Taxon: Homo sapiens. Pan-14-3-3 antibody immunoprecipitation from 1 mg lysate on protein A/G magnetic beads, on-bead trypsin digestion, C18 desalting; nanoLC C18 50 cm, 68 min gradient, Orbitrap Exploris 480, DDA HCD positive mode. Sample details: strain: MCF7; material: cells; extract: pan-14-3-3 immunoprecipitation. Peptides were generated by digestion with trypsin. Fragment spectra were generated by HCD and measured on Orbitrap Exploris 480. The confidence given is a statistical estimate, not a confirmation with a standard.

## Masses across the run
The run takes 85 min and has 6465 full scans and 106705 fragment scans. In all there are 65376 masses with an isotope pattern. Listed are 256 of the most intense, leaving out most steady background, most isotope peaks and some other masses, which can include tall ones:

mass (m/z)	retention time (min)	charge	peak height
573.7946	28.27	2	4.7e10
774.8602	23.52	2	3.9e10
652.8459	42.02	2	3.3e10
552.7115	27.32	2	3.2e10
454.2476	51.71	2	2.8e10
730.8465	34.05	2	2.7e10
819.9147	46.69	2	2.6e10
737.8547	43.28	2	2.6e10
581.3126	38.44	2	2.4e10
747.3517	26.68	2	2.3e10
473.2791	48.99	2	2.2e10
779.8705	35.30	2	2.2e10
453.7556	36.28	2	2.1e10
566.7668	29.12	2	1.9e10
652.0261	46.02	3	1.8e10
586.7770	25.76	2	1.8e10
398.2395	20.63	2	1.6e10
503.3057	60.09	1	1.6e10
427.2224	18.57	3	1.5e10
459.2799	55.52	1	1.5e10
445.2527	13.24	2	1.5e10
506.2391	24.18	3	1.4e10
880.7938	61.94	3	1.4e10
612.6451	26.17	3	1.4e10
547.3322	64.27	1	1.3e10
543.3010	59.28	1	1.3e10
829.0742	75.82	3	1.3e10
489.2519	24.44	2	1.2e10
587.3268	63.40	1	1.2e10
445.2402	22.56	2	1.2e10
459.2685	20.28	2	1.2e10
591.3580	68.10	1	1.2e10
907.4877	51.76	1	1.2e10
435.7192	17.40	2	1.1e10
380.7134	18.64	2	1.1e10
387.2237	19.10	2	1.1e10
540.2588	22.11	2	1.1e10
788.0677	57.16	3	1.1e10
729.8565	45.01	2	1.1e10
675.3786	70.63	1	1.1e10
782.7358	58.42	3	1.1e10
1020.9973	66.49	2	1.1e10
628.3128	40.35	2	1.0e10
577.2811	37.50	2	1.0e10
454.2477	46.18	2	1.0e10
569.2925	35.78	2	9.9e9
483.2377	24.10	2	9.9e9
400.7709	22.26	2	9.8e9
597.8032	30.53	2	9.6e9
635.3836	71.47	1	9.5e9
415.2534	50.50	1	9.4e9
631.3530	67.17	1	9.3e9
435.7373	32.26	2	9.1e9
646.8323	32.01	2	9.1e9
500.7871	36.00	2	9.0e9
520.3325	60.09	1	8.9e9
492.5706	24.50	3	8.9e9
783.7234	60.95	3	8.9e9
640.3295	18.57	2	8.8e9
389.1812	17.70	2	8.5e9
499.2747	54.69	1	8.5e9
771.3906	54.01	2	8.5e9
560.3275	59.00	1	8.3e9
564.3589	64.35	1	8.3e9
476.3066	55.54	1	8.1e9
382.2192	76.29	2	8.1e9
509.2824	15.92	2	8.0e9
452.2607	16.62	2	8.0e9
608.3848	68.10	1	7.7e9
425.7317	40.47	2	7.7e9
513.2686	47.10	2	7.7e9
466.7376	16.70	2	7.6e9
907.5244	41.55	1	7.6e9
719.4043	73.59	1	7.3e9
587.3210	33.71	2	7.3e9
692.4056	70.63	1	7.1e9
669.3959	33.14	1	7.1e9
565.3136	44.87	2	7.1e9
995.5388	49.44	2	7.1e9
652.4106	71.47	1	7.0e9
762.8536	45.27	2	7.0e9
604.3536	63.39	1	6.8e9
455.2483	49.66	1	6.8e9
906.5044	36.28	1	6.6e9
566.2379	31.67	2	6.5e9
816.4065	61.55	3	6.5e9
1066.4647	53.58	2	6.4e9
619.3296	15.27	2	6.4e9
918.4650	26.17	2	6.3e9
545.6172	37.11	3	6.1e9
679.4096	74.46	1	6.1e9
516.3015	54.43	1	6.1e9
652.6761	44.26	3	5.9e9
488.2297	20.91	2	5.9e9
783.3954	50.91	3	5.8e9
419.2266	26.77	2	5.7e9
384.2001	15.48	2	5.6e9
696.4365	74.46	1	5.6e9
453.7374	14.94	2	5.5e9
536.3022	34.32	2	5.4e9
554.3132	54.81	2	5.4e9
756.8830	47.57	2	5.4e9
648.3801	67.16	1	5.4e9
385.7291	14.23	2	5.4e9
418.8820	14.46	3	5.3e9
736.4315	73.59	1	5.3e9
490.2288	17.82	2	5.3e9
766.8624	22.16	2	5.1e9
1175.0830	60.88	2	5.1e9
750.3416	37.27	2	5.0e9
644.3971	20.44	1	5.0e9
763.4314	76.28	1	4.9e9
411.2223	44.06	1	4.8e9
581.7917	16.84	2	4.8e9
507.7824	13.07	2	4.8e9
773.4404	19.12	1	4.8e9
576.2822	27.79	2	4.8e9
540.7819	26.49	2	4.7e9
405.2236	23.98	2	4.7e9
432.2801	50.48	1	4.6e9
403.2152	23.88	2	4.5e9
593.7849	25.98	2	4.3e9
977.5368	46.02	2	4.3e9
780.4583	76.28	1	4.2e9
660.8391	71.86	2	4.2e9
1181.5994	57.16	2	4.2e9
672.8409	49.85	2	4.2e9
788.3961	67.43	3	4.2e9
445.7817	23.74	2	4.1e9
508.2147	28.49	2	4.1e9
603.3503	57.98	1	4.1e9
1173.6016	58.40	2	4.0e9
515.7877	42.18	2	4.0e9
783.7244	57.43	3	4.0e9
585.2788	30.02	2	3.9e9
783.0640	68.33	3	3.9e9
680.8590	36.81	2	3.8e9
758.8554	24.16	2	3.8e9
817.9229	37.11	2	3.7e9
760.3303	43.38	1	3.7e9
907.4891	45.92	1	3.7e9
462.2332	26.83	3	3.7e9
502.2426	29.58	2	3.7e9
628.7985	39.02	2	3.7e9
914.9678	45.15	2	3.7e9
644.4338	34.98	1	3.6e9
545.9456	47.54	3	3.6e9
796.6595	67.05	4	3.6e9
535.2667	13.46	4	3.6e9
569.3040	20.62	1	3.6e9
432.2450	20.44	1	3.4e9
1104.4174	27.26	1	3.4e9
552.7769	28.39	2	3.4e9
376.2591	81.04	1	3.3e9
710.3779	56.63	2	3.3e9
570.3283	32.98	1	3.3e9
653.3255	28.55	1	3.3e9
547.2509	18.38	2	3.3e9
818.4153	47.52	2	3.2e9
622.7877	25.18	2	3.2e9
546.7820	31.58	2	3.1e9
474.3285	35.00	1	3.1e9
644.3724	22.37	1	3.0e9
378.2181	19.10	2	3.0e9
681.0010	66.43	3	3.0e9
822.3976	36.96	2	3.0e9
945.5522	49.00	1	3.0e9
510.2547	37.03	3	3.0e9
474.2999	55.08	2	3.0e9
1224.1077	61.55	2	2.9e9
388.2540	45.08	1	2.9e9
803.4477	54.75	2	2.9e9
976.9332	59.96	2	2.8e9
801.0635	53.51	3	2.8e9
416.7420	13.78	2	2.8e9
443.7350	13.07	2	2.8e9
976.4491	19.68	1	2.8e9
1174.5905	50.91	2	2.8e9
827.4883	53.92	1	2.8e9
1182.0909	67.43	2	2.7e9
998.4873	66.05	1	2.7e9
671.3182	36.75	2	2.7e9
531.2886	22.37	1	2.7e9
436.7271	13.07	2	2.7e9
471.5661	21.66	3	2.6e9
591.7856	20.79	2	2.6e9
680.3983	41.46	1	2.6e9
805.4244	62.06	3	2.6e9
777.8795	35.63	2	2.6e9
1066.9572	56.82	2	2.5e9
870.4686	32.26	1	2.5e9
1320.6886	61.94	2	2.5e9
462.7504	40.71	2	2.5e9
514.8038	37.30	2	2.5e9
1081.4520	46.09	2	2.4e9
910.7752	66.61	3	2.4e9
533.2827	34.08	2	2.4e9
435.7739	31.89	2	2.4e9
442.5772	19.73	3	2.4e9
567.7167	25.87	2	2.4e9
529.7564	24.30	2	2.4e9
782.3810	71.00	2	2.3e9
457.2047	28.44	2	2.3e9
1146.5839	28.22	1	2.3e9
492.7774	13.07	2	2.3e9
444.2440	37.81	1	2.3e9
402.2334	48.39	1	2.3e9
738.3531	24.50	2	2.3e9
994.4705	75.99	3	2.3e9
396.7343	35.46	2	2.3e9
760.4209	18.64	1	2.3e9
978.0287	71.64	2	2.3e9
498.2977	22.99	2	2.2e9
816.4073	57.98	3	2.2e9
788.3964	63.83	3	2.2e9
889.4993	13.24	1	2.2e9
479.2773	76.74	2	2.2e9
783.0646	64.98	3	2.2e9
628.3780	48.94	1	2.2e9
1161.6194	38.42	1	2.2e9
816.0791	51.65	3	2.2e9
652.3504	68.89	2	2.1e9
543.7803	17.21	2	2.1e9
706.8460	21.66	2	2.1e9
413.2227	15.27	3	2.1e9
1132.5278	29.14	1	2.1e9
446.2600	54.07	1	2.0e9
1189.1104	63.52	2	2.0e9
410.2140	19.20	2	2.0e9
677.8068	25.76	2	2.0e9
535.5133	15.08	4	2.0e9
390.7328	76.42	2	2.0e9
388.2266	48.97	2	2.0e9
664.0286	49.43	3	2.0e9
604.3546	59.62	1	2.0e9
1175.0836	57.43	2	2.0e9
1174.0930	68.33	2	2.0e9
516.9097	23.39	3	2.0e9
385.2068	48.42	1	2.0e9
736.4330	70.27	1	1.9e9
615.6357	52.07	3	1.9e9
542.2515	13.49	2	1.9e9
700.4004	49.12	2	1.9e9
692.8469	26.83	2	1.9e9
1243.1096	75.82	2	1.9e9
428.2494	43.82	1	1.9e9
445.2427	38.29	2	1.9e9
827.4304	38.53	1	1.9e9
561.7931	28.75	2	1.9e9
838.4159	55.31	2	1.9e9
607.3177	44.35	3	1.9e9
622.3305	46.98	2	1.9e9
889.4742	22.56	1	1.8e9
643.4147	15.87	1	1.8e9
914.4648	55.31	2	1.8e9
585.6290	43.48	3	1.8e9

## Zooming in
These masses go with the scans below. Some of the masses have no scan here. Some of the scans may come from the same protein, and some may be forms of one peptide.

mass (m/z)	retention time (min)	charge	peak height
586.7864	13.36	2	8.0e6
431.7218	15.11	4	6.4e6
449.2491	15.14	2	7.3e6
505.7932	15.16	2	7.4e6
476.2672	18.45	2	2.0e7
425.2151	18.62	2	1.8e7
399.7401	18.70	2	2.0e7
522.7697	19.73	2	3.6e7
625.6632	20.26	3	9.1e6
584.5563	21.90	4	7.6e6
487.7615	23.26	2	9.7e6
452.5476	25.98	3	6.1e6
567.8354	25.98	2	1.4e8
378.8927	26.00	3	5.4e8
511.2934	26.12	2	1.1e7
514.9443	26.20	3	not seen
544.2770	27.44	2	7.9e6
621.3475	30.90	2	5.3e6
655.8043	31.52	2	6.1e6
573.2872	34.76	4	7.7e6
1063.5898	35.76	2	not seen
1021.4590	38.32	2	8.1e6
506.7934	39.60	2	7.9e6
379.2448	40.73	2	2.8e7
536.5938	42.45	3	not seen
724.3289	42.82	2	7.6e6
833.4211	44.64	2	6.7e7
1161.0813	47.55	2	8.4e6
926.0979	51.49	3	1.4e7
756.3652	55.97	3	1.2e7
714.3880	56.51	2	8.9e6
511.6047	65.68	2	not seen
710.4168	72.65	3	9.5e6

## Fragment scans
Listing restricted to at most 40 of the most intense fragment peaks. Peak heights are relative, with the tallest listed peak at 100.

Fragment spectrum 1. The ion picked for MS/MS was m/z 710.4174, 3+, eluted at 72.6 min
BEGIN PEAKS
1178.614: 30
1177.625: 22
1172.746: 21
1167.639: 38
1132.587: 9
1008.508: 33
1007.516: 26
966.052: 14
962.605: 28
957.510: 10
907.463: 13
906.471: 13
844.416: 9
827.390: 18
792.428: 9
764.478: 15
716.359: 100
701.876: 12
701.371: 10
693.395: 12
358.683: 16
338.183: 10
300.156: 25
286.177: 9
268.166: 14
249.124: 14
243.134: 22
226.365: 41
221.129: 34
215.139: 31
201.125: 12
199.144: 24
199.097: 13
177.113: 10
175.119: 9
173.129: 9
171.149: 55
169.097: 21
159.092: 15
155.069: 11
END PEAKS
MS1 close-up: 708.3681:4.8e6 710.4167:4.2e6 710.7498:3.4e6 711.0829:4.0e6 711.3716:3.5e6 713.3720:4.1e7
Fragment assignments: 716.36 = y7, 171.15 = a2, 1167.64 = y11, 962.61 = b9, 199.14 = b2, 1172.75 = b11, 827.39 = y8-NH3, 358.68 = y7^2, 966.05 = y18^2, 268.17 = b3-H2O, 201.13 = y2-NH3, 957.51 = y9, 338.18 = internal LSH, 286.18 = b3, 844.42 = y8
Candidates, best first:
  VVSLLLSHLPLLQPGNTEAK, fairly confident, 90%
Probable co-eluting peptide: LEGLTDEINFLR [z=2] - 175.12 = y1, 243.13 = b2, 300.16 = b3, 906.47 = y7, 1007.52 = y8, 1177.63 = y10

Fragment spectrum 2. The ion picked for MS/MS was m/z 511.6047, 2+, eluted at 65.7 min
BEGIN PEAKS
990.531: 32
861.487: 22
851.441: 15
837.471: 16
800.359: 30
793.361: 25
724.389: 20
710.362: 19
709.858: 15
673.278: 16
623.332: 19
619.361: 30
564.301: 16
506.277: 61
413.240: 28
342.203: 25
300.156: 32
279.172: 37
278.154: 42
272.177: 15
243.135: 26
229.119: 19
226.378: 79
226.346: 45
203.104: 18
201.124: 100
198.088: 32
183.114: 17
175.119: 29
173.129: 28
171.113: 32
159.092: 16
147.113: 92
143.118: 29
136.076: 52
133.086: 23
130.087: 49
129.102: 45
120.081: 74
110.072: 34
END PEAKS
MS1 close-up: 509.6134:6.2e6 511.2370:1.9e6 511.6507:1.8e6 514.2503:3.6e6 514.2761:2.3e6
Fragment assignments: none made
Candidates, best first: no reliable match

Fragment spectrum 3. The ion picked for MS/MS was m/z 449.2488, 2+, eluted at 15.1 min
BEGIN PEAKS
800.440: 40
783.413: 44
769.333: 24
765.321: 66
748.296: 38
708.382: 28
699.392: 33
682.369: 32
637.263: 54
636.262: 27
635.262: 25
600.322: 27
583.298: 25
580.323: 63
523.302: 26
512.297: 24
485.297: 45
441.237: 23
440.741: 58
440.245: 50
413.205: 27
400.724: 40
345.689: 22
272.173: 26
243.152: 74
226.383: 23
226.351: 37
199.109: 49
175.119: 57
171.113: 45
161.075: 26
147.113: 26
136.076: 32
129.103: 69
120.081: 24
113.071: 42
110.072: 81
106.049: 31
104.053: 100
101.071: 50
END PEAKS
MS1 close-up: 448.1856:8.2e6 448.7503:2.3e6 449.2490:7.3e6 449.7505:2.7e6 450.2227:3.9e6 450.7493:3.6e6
Fragment assignments: 243.15 = y4^2, 440.74 = p-NH3^2, 175.12 = y1, 440.25 = p-H2O^2, 199.11 = b2, 485.30 = y4, 171.11 = a2, 783.41 = y7-NH3, 400.72 = y7^2, 800.44 = y7, 699.39 = y6, 682.37 = y6-NH3, 600.32 = y5, 413.21 = b4, 272.17 = y2, 583.30 = y5-NH3
Candidates, best first:
  PTVDGRPR, confident, 99%

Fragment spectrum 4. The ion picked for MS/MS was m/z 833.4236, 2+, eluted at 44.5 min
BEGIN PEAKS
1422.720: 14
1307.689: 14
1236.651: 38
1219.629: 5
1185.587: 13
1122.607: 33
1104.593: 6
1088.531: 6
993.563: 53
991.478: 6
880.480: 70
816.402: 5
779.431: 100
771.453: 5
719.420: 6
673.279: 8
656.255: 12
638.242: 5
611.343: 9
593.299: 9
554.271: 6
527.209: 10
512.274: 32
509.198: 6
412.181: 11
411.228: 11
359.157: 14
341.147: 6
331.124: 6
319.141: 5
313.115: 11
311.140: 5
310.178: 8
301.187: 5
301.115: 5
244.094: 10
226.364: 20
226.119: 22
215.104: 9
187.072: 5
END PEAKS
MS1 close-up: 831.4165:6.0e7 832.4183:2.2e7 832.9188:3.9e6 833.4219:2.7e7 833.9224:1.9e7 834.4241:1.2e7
Fragment assignments: none made
Candidates, best first: unidentified

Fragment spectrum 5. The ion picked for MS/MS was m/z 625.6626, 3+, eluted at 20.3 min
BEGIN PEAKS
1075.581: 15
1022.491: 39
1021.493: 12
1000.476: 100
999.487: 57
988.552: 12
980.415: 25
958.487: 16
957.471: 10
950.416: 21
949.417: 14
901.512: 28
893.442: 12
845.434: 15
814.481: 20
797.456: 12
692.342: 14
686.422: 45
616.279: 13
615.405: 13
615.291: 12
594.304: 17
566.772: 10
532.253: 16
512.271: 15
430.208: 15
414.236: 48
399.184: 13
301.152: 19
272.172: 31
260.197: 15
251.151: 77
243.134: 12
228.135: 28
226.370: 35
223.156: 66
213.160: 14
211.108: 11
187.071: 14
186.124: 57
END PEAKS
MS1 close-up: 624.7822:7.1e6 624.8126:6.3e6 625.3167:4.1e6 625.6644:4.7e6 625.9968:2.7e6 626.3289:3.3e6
Fragment assignments: 186.12 = b2, 686.42 = y6, 901.51 = y8, 814.48 = y7, 430.21 = internal PGFQ, 1075.58 = y10, 260.20 = y2, 845.43 = y16^2, 615.29 = internal PGFQGQ, 988.55 = y9, 797.46 = y7-NH3
Candidates, best first:
  GKPGFQGQSSSQAQQVIK, fairly confident, 90%

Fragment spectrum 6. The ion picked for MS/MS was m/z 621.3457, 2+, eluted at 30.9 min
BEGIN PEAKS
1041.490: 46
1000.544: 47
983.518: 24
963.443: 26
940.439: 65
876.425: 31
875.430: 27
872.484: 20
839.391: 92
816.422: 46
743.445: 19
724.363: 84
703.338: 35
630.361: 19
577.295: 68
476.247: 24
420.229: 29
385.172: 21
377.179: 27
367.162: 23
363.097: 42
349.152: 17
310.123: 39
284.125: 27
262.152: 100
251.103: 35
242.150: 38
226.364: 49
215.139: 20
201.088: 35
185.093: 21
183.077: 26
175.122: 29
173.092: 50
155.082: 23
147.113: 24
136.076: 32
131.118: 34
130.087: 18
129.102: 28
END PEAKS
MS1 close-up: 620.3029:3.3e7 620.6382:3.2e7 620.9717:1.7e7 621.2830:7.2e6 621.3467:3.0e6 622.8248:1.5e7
Fragment assignments: 1000.54 = y9, 242.15 = b2, 129.10 = y1-H2O, 147.11 = y1, 983.52 = y9-NH3, 872.48 = y8, 630.36 = y6, 743.45 = y7, 130.09 = y1-NH3
Candidates, best first:
  LQQELANIGQK, fairly confident, 90%

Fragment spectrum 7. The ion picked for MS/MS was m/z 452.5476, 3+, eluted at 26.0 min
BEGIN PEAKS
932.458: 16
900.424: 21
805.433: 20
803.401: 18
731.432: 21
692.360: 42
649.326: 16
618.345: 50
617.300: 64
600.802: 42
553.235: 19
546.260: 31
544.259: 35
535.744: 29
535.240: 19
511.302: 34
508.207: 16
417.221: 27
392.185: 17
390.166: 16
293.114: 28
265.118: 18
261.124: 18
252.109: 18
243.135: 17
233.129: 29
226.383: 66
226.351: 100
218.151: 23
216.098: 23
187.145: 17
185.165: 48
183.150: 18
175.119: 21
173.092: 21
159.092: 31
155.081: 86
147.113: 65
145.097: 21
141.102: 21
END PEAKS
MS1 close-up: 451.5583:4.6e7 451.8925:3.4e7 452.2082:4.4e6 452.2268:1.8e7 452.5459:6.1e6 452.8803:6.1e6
Fragment assignments: 147.11 = y1, 511.30 = y5, 233.13 = a2, 553.24 = b4, 803.40 = y7, 261.12 = b2, 932.46 = y8
Candidates, best first:
  YPYEYEGGHIK, confident, 99%

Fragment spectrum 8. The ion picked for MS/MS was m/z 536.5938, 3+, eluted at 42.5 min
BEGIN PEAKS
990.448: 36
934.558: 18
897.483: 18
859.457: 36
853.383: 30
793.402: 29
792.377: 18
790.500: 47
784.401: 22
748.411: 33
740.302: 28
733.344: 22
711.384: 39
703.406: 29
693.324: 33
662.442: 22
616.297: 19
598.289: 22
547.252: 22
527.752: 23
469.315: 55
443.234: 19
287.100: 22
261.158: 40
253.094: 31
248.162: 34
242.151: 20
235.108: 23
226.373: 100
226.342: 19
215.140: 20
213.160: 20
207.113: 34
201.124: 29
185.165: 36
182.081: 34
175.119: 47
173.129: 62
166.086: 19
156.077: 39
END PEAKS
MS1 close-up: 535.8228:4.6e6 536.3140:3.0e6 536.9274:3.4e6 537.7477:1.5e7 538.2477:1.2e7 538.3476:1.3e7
Fragment assignments: 261.16 = y2, 990.45 = y8, 853.38 = y7, 740.30 = y6, 733.34 = y12^2, 616.30 = y10^2
Candidates, best first:
  AAAYLQHLC(+57.02)FGDNK, fairly confident, 90%

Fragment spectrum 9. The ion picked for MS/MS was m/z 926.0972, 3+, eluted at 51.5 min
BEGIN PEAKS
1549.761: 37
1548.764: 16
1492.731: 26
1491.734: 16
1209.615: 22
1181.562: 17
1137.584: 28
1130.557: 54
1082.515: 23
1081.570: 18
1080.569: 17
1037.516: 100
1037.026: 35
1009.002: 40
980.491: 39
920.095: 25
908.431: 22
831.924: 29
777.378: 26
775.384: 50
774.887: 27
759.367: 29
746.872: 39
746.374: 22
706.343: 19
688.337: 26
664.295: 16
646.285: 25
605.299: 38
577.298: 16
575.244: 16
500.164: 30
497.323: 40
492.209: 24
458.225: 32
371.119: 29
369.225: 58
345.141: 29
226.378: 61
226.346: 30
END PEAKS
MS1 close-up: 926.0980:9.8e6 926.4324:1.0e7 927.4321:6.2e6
Fragment assignments: 1037.52 = y21^2, 369.23 = y3, 1130.56 = y22^2, 775.38 = y15^2, 497.32 = y4, 1009.00 = y20^2, 746.87 = y14^2, 980.49 = y19^2, 1549.76 = y15, 500.16 = b5-NH3, 831.92 = y16^2, 371.12 = b4-NH3, 1492.73 = y14, 920.10 = p-H2O^3, 1209.62 = y11
Candidates, best first:
  QGSDEWGGPAELGPGEAGPGWQ(+0.98)DKPPR, doubtful, 30%
  something unlisted, leaning, 70%

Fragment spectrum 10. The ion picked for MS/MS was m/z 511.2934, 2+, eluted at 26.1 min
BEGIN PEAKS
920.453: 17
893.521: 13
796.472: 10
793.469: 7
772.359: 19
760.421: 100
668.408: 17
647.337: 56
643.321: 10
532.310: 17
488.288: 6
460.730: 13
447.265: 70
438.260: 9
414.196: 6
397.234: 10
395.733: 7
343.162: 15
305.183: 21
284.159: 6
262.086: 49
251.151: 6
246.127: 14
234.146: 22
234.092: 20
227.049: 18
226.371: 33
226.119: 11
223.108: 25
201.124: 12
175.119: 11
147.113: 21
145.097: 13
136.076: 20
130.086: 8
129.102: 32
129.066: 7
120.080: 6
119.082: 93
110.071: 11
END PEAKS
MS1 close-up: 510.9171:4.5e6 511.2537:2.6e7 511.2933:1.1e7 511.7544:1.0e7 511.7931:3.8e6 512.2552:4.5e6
Fragment assignments: 447.27 = y8^2, 129.10 = y1-H2O, 147.11 = y1, 668.41 = y6, 893.52 = y8, 226.12 = b3, 110.07 = immonium H, 796.47 = y7, 438.26 = y8-H2O^2, 130.09 = y1-NH3, 129.07 = b2
Candidates, best first:
  GAPQTHLGLK, leaning, 75%
  something unlisted, doubtful, 25%

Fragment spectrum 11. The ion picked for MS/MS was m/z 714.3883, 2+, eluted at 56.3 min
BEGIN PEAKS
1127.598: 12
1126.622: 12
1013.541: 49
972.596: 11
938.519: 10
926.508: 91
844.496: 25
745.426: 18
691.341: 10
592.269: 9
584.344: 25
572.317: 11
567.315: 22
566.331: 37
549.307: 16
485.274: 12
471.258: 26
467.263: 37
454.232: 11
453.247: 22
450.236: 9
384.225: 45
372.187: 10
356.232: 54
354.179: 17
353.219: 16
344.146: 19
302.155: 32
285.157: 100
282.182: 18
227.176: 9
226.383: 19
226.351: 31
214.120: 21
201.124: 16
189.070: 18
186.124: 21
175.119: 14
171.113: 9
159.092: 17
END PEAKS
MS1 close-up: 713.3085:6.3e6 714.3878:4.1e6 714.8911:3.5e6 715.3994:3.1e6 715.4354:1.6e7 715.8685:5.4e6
Fragment assignments: 285.16 = internal GIGG, 926.51 = y10, 1013.54 = y11, 302.16 = b3, 214.12 = internal GGV, 189.07 = b2, 175.12 = y1, 1126.62 = y12, 572.32 = y6
Candidates, best first:
  MGLLSPSGIGGVSPR, fairly confident, 90%

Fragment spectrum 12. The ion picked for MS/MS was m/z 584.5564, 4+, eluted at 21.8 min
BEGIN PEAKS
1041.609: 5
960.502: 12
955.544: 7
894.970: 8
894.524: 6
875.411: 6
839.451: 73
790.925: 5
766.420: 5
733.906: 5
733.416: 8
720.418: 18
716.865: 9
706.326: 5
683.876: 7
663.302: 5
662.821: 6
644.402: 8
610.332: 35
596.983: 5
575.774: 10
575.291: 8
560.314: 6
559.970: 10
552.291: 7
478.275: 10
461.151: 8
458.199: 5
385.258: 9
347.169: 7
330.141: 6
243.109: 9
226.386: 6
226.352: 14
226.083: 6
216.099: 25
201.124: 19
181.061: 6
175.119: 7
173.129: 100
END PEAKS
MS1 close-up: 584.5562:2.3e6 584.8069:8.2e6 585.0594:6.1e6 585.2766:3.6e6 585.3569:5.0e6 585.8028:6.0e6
Fragment assignments: 173.13 = a2, 839.45 = y16^2, 216.10 = internal SQ, 201.12 = b2, 960.50 = y18^2, 559.97 = y16^3, 243.11 = internal QN, 894.97 = y17-NH3^2, 733.42 = y14^2, 683.88 = y13^2, 330.14 = internal SQN, 1041.61 = y10, 790.93 = y15^2, 458.20 = internal SQNQ
Candidates, best first:
  TVSQNQPDVSHTSRPSPSIAVK, fairly confident, 90%

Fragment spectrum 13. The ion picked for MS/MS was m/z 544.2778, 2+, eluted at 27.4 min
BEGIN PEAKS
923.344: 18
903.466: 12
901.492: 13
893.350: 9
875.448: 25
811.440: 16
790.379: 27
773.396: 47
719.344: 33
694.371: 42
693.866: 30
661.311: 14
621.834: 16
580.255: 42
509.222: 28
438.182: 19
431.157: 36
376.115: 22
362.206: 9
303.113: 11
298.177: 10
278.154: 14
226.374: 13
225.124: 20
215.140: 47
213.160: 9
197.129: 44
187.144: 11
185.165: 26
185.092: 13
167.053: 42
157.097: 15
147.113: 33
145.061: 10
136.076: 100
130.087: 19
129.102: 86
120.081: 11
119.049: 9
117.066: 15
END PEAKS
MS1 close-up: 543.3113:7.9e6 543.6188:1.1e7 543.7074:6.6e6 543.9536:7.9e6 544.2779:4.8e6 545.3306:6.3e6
Fragment assignments: 129.10 = y1-H2O, 719.34 = y6, 147.11 = y1, 790.38 = y7, 130.09 = y1-NH3, 157.10 = a2, 185.09 = b2, 903.47 = y8, 298.18 = b3
Candidates, best first:
  SPIAPC(+57.02)SLDK, fairly confident, 90%

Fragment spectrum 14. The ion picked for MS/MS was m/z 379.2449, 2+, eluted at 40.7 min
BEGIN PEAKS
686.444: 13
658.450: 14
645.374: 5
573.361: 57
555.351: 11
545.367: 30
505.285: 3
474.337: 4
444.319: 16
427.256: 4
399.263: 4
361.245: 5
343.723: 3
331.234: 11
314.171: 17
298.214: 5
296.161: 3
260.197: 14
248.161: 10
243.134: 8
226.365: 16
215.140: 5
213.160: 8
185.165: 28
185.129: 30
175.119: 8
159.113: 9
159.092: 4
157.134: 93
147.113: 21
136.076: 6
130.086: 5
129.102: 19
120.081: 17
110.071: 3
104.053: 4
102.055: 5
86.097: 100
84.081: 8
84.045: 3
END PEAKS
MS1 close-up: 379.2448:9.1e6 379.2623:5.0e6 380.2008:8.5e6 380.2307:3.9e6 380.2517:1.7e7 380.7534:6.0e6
Fragment assignments: 86.10 = immonium L/I, 157.13 = a2, 573.36 = y5, 185.13 = b2, 147.11 = y1, 129.10 = y1-H2O, 314.17 = b3, 444.32 = y4, 260.20 = y2, 686.44 = y6, 555.35 = y5-H2O, 331.23 = y3, 243.13 = internal LE, 84.08 = immonium K-NH3, 130.09 = y1-NH3, 298.21 = internal LAL, 102.06 = immonium E, 215.14 = internal LE-CO, 427.26 = b4, 399.26 = a4, 84.05 = immonium E-H2O, 296.16 = b3-H2O, 343.72 = y6^2
Candidates, best first:
  ALELALK, confident, 99%

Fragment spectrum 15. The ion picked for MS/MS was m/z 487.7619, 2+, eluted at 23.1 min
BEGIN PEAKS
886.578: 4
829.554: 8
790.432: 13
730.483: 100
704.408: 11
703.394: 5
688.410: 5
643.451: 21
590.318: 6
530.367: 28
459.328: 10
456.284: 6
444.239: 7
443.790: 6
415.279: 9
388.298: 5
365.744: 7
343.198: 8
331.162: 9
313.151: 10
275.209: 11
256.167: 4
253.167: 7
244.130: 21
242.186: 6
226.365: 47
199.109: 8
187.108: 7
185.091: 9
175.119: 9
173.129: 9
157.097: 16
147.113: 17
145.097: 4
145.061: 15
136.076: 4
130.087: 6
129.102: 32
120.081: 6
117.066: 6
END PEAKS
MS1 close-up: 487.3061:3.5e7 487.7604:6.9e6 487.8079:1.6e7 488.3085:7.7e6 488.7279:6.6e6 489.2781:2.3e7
Fragment assignments: 129.10 = y1-H2O, 244.13 = a3, 147.11 = y1, 157.10 = a2, 790.43 = y7, 185.09 = b2, 343.20 = y6-H2O^2, 444.24 = y8^2, 590.32 = y5, 130.09 = y1-NH3, 703.39 = y6
Candidates, best first:
  SPSIDSIQK, confident, 99%
Probable co-eluting peptide: SGVSLAALKK [z=2] - 145.06 = b2, 275.21 = y2, 331.16 = b4, 459.33 = y4, 530.37 = y5, 643.45 = y6, 730.48 = y7, 829.55 = y8

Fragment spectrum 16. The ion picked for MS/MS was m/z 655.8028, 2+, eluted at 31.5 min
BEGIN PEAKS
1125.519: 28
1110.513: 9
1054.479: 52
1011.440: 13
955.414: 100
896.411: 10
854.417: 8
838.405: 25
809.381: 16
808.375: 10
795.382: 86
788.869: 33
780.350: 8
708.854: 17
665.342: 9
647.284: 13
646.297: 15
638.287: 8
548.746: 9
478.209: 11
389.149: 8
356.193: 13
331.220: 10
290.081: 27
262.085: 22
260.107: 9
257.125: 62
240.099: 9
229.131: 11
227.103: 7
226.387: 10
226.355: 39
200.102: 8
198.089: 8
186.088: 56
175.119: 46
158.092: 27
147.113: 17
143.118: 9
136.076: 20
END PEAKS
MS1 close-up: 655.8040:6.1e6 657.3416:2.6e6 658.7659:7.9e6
Fragment assignments: 955.41 = y7, 795.38 = y6, 257.13 = b3, 186.09 = b2, 1054.48 = y8, 175.12 = y1, 1125.52 = y9, 158.09 = a2, 136.08 = immonium Y, 356.19 = b4, 647.28 = p-NH3^2, 478.21 = y7^2, 229.13 = a3, 260.11 = internal VC(+57.02), 240.10 = b3-NH3
Candidates, best first:
  NAAVC(+57.02)PYC(+57.02)SLR, confident, 99%

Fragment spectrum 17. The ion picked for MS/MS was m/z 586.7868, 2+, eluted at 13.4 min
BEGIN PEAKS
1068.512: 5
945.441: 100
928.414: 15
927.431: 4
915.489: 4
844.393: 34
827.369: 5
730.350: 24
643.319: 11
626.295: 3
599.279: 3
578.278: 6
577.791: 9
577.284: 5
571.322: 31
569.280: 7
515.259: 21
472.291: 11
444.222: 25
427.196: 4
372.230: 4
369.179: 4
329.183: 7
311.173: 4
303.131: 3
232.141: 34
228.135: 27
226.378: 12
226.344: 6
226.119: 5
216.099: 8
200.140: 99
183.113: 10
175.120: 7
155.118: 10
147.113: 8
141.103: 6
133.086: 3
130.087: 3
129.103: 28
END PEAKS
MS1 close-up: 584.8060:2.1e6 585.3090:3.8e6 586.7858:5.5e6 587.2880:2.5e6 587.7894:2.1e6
Fragment assignments: 945.44 = y9, 200.14 = a2, 232.14 = y2, 844.39 = y8, 228.14 = b2, 444.22 = y4, 730.35 = y7, 515.26 = y5, 928.41 = y9-NH3, 643.32 = y6, 216.10 = internal TN, 329.18 = b3, 175.12 = y1, 578.28 = p-NH3^2, 827.37 = y8-NH3, 927.43 = y9-H2O, 311.17 = b3-H2O, 427.20 = y4-NH3, 626.30 = y6-NH3, 303.13 = internal TNS
Candidates, best first:
  NITNSQAPDGR, confident, 99%

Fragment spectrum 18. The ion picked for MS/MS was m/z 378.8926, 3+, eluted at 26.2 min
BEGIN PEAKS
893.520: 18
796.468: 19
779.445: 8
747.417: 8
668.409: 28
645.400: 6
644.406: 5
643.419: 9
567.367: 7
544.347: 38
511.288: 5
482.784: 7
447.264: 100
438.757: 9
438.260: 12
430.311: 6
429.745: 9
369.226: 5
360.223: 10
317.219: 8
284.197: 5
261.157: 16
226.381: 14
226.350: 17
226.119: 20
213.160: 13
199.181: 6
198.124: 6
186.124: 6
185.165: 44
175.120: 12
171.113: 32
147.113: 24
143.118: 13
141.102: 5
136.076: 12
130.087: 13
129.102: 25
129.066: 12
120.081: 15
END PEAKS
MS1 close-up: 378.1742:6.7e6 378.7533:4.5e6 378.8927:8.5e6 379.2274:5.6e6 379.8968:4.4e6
Fragment assignments: 447.26 = y8^2, 171.11 = b2, 668.41 = y6, 129.10 = y1-H2O, 147.11 = y1, 226.12 = internal PQ, 796.47 = y7, 893.52 = y8, 143.12 = a2, 130.09 = y1-NH3, 438.26 = y8-H2O^2, 129.07 = internal GA, 779.45 = y7-NH3, 317.22 = y3, 482.78 = y9^2, 567.37 = y5, 198.12 = internal PQ-CO, 511.29 = y10^2, 284.20 = internal LGL
Candidates, best first:
  LGAPQTHLGLK, confident, 99%

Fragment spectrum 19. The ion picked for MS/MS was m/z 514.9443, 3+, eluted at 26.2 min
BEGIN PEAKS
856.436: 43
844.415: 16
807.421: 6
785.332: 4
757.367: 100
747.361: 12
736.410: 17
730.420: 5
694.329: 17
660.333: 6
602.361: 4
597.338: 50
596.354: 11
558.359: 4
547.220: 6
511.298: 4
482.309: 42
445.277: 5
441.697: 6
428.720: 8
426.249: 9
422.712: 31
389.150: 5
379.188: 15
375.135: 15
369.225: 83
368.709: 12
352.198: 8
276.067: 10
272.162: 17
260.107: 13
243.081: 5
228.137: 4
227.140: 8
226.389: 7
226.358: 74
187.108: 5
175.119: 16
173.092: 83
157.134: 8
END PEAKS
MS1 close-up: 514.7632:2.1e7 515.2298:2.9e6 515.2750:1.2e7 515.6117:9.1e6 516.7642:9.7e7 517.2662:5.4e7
Fragment assignments: 736.41 = y6, 694.33 = b6, 368.71 = y6^2, 596.35 = b6-H3PO4, 426.25 = b4-H3PO4, 807.42 = b7, 511.30 = y4
Candidates, best first:
  RS(+79.97)TVLGLPQHVQK, doubtful, 20%
  RST(+79.97)VLGLPQHVQK, doubtful, 15%
  something unlisted, leaning, 65%
The peaks do not settle the modification site.

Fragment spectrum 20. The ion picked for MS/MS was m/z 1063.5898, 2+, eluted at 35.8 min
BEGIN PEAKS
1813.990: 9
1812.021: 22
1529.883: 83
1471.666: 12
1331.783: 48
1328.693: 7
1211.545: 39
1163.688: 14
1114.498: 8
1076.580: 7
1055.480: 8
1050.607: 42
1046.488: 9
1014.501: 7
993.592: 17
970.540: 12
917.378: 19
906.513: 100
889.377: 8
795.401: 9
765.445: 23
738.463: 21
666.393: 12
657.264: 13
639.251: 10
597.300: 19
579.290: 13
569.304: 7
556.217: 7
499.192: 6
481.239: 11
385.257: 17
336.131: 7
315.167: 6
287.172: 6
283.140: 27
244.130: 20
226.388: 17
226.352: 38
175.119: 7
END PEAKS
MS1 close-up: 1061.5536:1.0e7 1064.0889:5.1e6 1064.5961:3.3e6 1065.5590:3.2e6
Fragment assignments: 906.51 = y19^2, 1529.88 = y15, 1331.78 = y13, 1050.61 = y10, 283.14 = internal GAPG, 765.45 = y15^2, 1812.02 = y19, 738.46 = y6, 244.13 = b3, 597.30 = b8, 385.26 = y3, 993.59 = y9, 1163.69 = y11, 579.29 = b8-H2O, 970.54 = y21^2, 666.39 = y13^2, 481.24 = internal PSAPQ, 795.40 = b10, 175.12 = y1, 1076.58 = b13, 569.30 = a8, 287.17 = a4, 315.17 = b4
Candidates, best first:
  SVGAPGGAPTPALGPSAPQKPLR, confident, 99%

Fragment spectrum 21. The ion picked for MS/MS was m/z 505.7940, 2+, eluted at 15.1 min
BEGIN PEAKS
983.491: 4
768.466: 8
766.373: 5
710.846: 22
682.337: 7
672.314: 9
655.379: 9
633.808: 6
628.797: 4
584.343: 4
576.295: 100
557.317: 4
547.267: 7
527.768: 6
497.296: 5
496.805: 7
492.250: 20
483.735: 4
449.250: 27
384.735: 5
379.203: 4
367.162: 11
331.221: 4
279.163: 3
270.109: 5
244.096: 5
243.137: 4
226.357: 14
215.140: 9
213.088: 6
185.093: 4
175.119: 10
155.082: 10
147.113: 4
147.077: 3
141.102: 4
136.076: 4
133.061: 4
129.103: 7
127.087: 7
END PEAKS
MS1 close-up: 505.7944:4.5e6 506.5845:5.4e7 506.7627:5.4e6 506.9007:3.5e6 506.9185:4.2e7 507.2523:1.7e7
Fragment assignments: 449.25 = y8^2, 175.12 = y1
Candidates, best first:
  IPTVDGRPR, fairly confident, 85%
  something unlisted, doubtful, 15%

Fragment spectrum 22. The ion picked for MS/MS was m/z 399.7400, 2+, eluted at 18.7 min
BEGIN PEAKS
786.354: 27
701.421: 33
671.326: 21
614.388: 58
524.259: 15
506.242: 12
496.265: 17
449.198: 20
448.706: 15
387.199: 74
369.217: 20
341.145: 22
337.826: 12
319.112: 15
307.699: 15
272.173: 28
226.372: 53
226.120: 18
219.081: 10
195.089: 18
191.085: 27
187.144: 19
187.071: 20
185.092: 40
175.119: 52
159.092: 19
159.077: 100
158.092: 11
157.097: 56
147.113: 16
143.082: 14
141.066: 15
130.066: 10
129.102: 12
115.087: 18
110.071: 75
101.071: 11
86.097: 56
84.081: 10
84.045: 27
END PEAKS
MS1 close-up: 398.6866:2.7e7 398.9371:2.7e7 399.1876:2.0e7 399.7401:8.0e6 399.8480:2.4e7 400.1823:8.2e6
Fragment assignments: 614.39 = y6, 86.10 = immonium L/I, 157.10 = a2, 185.09 = b2, 701.42 = y7, 369.22 = internal PSIA, 147.11 = y1, 307.70 = y6^2, 129.10 = y1-H2O, 84.08 = immonium K-NH3
Candidates, best first:
  PSPSIAVK, doubtful, 25%
  something unlisted, leaning, 75%

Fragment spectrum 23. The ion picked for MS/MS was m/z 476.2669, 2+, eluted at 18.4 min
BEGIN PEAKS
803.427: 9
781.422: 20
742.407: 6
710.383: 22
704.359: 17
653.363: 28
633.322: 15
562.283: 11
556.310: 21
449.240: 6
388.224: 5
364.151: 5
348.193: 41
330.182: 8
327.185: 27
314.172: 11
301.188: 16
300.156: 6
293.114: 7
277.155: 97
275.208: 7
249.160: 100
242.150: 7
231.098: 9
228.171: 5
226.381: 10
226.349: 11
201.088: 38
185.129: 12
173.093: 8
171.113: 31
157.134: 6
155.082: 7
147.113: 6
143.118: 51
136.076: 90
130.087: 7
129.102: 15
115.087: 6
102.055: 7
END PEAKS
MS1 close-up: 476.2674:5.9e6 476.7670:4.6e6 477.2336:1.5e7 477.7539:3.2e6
Fragment assignments: 143.12 = a2, 171.11 = b2, 653.36 = y7, 327.19 = y7^2, 710.38 = y8, 556.31 = y6, 781.42 = y9, 301.19 = y3, 129.10 = y1-H2O, 130.09 = y1-NH3, 242.15 = b3, 147.11 = y1, 388.22 = y4
Candidates, best first:
  GLAGPPASPGK, confident, 99%

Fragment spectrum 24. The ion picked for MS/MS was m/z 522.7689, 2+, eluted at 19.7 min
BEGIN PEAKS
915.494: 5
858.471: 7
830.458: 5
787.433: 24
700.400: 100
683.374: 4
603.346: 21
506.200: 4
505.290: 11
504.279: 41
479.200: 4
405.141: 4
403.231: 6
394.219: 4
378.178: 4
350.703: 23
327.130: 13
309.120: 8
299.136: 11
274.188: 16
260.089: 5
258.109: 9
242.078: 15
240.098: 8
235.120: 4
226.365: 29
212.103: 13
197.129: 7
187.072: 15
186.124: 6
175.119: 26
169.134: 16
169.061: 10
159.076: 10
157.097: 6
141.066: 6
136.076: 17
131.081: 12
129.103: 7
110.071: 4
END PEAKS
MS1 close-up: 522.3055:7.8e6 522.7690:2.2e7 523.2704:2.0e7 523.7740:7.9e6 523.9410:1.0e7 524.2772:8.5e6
Fragment assignments: 700.40 = y6, 504.28 = y4, 175.12 = y1, 787.43 = y7, 350.70 = y6^2, 603.35 = y5, 169.13 = internal PV-CO, 274.19 = y2, 187.07 = b2, 327.13 = b4-H2O, 169.06 = b2-H2O, 159.08 = a2, 258.11 = b3, 240.10 = b3-H2O, 197.13 = internal PV, 858.47 = y8, 403.23 = y3, 915.49 = y9, 683.37 = y6-NH3, 394.22 = y7^2
Candidates, best first:
  EGASPVTEVR, confident, 99%

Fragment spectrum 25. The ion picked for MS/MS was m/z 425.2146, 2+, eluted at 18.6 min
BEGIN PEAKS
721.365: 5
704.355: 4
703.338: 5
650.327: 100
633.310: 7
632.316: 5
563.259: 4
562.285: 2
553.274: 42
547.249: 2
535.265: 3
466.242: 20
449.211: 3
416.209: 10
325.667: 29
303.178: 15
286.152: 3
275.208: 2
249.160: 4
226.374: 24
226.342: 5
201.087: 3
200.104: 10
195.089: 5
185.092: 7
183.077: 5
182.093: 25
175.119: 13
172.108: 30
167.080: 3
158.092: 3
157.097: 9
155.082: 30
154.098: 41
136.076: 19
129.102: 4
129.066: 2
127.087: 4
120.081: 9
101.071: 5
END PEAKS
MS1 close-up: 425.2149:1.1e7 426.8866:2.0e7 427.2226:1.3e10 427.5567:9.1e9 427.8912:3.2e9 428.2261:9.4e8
Fragment assignments: 650.33 = y5, 553.27 = y4, 172.11 = a2, 325.67 = y5^2, 182.09 = b2-H2O, 466.24 = y3, 136.08 = immonium Y, 303.18 = y2, 175.12 = y1, 200.10 = b2, 416.21 = p-H2O^2, 157.10 = internal PS-CO, 185.09 = internal PS, 183.08 = b2-NH3, 721.37 = y6, 101.07 = a1, 632.32 = y5-H2O, 286.15 = y2-NH3, 449.21 = y3-NH3, 158.09 = y1-NH3, 167.08 = internal PS-H2O, 535.27 = y4-H2O, 547.25 = b5
Candidates, best first:
  QAPSYQR, leaning, 75%
  something unlisted, doubtful, 25%

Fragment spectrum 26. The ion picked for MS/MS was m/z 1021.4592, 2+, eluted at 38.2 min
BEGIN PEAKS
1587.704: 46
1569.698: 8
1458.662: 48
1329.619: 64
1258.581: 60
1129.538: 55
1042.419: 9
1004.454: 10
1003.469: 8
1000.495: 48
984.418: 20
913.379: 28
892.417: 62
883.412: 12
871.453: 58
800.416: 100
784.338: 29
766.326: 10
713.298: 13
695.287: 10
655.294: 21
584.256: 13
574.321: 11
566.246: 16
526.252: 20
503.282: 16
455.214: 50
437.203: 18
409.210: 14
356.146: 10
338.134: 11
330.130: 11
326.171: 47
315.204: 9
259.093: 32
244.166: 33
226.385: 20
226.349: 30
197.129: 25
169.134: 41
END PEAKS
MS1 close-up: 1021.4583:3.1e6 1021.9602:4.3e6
Fragment assignments: 800.42 = y8, 1329.62 = y13, 892.42 = y17^2, 1258.58 = y12, 871.45 = y9, 1129.54 = y11, 455.21 = b4, 1458.66 = y14, 1000.50 = y10, 326.17 = internal EPV, 1587.70 = y15, 169.13 = internal PV-CO, 244.17 = y2, 259.09 = b2, 784.34 = b7, 913.38 = b8, 197.13 = internal PV, 655.29 = internal PVEEAE, 526.25 = internal PVEEA, 437.20 = b4-H2O, 566.25 = b5-H2O, 503.28 = y5, 713.30 = b6, 584.26 = b5, 883.41 = y17-H2O^2, 330.13 = internal EEA, 574.32 = y6, 338.13 = b3-H2O, 766.33 = b7-H2O, 356.15 = b3, 695.29 = b6-H2O, 1042.42 = b9, 315.20 = y3, 1569.70 = y15-H2O
Candidates, best first:
  EEPVEEAEEEAPEASTAPK, confident, 99%

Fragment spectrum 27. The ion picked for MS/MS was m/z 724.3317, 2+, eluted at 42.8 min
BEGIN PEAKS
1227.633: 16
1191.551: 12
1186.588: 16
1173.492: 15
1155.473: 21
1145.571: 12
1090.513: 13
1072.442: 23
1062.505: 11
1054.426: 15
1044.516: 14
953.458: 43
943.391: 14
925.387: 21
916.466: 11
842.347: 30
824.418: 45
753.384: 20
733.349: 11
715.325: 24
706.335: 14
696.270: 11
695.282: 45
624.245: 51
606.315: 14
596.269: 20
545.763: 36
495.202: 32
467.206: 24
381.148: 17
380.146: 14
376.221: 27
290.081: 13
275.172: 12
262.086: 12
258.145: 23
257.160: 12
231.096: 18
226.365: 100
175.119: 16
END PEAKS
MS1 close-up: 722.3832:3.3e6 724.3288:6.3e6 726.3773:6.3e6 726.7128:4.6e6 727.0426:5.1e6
Fragment assignments: 624.25 = b5, 824.42 = y7, 695.28 = b6, 953.46 = y8, 545.76 = y9^2, 495.20 = b4, 842.35 = b7, 376.22 = y3, 467.21 = a4, 715.33 = p-H2O^2, 1072.44 = b9, 258.15 = y2-NH3, 925.39 = b8-H2O, 1155.47 = b10-H2O, 753.38 = y6, 231.10 = internal TE, 1173.49 = b10, 1054.43 = b9-H2O, 943.39 = b8, 606.32 = y5, 1090.51 = y9, 275.17 = y2, 1191.55 = y10, 257.16 = y2-H2O
Candidates, best first:
  C(+39.99)LTHEAFTETQK, leaning, 75%
  something unlisted, doubtful, 25%

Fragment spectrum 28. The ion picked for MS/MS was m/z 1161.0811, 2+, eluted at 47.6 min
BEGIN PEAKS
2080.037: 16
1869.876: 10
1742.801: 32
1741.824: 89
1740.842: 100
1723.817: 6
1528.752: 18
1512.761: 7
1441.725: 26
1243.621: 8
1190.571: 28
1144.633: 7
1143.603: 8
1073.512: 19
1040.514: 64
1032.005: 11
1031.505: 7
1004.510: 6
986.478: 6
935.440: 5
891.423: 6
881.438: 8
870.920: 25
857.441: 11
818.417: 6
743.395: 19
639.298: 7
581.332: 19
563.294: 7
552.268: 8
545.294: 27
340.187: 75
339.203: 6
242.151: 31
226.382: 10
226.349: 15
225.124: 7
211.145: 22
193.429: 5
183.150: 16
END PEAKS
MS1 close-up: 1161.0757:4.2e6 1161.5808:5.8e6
Fragment assignments: 1740.84 = y17, 340.19 = internal PLE, 1040.51 = y20^2, 242.15 = b2, 545.29 = y5, 1441.73 = y14, 870.92 = y17^2, 211.15 = internal PL, 743.40 = y7, 1073.51 = y10, 581.33 = b5, 1528.75 = y15, 183.15 = internal PL-CO, 1032.01 = y20-NH3^2, 857.44 = y8, 1869.88 = y18, 1243.62 = y12, 552.27 = internal PLEPD, 1031.51 = y20-H2O^2, 225.12 = b2-NH3, 639.30 = internal PLEPDS, 1723.82 = y17-NH3, 339.20 = b3, 986.48 = y9, 935.44 = y18^2
Candidates, best first:
  IQPLEPDSPTGLSENPTPATEK, confident, 99%

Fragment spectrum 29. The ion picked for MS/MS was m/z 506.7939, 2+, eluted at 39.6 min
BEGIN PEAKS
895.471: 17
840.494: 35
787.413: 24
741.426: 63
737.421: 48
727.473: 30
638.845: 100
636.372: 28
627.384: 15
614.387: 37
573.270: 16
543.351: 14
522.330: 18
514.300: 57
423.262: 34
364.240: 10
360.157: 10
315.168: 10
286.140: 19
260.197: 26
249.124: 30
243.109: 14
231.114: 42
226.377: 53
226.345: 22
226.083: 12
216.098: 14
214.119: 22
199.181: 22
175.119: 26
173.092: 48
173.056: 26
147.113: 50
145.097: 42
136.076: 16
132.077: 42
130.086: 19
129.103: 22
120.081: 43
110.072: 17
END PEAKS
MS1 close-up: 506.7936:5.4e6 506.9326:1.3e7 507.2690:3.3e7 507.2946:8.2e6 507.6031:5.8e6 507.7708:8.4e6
Fragment assignments: 741.43 = y6, 514.30 = y4, 173.09 = b2, 145.10 = a2, 840.49 = y7, 175.12 = y1, 627.38 = y5
Candidates, best first:
  TAVNLPLER, confident, 99%

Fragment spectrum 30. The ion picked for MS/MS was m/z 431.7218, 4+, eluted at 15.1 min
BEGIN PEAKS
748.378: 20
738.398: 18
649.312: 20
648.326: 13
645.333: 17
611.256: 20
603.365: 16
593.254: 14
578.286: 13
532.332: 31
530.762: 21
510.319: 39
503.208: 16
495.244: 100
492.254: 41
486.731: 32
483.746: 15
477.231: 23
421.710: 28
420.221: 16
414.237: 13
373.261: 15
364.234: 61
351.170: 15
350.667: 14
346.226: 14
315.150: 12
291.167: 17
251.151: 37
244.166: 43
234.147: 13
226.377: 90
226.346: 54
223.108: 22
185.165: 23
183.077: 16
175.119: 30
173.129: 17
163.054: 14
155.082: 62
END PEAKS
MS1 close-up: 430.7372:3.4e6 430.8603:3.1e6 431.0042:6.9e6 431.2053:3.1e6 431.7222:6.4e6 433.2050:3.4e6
Fragment assignments: 492.25 = y9^2, 510.32 = y4, 175.12 = y1, 611.26 = b5-NH3, 738.40 = y6, 420.22 = y7^2, 483.75 = y9-NH3^2, 373.26 = y3
Candidates, best first:
  QQHSFIGSTNNHVVR, fairly confident, 90%

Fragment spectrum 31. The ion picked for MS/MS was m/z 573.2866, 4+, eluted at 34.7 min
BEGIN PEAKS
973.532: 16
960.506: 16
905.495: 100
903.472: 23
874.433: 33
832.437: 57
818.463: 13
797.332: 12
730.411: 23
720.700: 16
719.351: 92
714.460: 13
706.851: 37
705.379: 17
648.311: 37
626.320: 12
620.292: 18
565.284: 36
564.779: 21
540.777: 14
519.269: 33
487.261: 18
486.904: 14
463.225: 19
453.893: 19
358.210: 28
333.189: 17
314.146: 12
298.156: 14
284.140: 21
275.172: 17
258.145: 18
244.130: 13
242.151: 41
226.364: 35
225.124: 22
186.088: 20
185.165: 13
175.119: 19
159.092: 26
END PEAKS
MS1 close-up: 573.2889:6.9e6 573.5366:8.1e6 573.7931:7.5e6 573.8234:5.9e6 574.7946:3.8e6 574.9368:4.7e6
Fragment assignments: 719.35 = y6, 832.44 = y7, 706.85 = y13^2, 648.31 = y5, 874.43 = y16^2, 519.27 = y4, 159.09 = immonium W, 903.47 = y8, 463.23 = b12^3, 175.12 = y1, 333.19 = y3, 486.90 = b13^3
Candidates, best first:
  MPWKPTHPSSTHALAEWASR, fairly confident, 90%
Probable co-eluting peptide: GQQLVMMPNK [z=2] - 186.09 = b2, 314.15 = b3, 358.21 = y3, 620.29 = y5, 960.51 = y8

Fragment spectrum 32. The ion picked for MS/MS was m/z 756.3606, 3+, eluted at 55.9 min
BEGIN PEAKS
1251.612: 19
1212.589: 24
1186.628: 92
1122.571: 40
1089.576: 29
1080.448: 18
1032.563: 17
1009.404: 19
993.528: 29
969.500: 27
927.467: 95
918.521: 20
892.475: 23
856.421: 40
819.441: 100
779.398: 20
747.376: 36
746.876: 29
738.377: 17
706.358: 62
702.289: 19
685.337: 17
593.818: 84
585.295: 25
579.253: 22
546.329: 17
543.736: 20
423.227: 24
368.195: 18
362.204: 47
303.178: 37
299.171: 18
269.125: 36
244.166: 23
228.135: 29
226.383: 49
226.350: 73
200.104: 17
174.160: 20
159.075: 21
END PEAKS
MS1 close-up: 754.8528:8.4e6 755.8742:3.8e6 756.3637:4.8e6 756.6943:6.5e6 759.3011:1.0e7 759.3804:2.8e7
Fragment assignments: 819.44 = y7, 1186.63 = y11, 593.82 = y11^2, 706.36 = y6, 362.20 = y3, 269.13 = internal PGN, 1089.58 = y10, 1009.40 = b11, 368.20 = internal PGNV, 1080.45 = b12, 1032.56 = y9, 546.33 = y5
Candidates, best first:
  SSQGSSSVSSDAPGNVLC(+57.02)ALSQK at M+1, fairly confident, 90%

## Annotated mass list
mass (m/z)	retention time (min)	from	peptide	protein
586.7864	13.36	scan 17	NITNSQAPDGR	CDC25B
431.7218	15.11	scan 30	QQHSFIGSTNNHVVR	PKP4
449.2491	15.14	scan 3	PTVDGRPR	NHSL3
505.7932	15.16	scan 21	IPTVDGRPR	NHSL3
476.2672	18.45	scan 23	GLAGPPASPGK	NHSL3
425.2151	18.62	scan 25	QAPSYQR (uncertain)	-
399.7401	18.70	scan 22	PSPSIAVK (only a guess)	ZBTB21, if the peptide is right
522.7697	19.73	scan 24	EGASPVTEVR	ZBTB21
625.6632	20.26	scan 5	GKPGFQGQSSSQAQQVIK	ZBTB21
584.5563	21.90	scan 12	TVSQNQPDVSHTSRPSPSIAVK	ZBTB21
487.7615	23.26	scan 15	SPSIDSIQK	PKP4 (or a close relative)
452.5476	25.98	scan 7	YPYEYEGGHIK	CDC25B (or a close relative)
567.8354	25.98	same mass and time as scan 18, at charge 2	LGAPQTHLGLK	EFHD2 (or a close relative)
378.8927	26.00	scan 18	LGAPQTHLGLK	EFHD2 (or a close relative)
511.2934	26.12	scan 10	GAPQTHLGLK (uncertain)	EFHD2 (or a close relative), if the peptide is right
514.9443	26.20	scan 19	RS(+79.97)TVLGLPQHVQK (only a guess)	NHSL3, if the peptide is right
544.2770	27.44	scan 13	SPIAPC(+57.02)SLDK	CDC25B
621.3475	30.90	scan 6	LQQELANIGQK	AKAP9
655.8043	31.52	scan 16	NAAVC(+57.02)PYC(+57.02)SLR	ZBTB21
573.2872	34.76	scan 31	MPWKPTHPSSTHALAEWASR	CDC25B
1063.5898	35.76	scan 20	SVGAPGGAPTPALGPSAPQKPLR	NHSL3
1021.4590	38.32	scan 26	EEPVEEAEEEAPEASTAPK	ZBTB21
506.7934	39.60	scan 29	TAVNLPLER	CDC25B
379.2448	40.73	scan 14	ALELALK	ZBTB21 (or a close relative)
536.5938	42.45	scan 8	AAAYLQHLC(+57.02)FGDNK	PKP4 (or a close relative)
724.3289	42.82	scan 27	C(+39.99)LTHEAFTETQK (uncertain)	SAMD4B, if the peptide is right
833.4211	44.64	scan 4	unknown	-
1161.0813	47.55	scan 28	IQPLEPDSPTGLSENPTPATEK	ZBTB21
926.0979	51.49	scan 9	QGSDEWGGPAELGPGEAGPGWQ(+0.98)DKPPR (only a guess)	SAMD4B, if the peptide is right
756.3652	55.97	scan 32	SSQGSSSVSSDAPGNVLC(+57.02)ALSQK at M+1	ZBTB21
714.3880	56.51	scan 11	MGLLSPSGIGGVSPR	SAMD4B
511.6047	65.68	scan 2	unknown	-
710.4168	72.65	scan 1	VVSLLLSHLPLLQPGNTEAK	SAMD4B

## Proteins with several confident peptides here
- Scans 1 and 11: 2 peptides of Protein Smaug homolog 2 (SAMD4B, Q5PRF9). These scans cover residues 79-98 and 588-602 of its 694 residues. Scans 9 and 27 may belong here too.
- Scans 3, 20, 21 and 23: 4 peptides of NHS-like protein 3 (NHSL3, Q9P206). These scans cover residues 197-205, 538-548 and 832-854 of its 1035 residues. Scan 19 may belong here too.
- Scans 5, 12, 14, 16, 24, 26, 28 and 32: 8 peptides of Zinc finger and BTB domain-containing protein 21 (ZBTB21, Q9ULJ3). These scans cover residues 162-183, 267-273, 361-383, 419-428, 642-659, 746-756, 880-898 and 996-1017 of its 1066 residues. 1 of the peptides could also come from a close relative. Scan 22 may belong here too.
- Scans 7, 13, 17, 29 and 31: 5 peptides of M-phase inducer phosphatase 2 (CDC25B, P30305). These scans cover residues 165-175, 201-220, 442-461 and 470-479 of its 580 residues. 1 of the peptides could also come from a close relative.
- Scans 8, 15 and 30: 3 peptides of Plakophilin-4 (PKP4, Q99569). These scans cover residues 176-190, 510-518 and 548-561 of its 1192 residues. 2 of the peptides could also come from a close relative.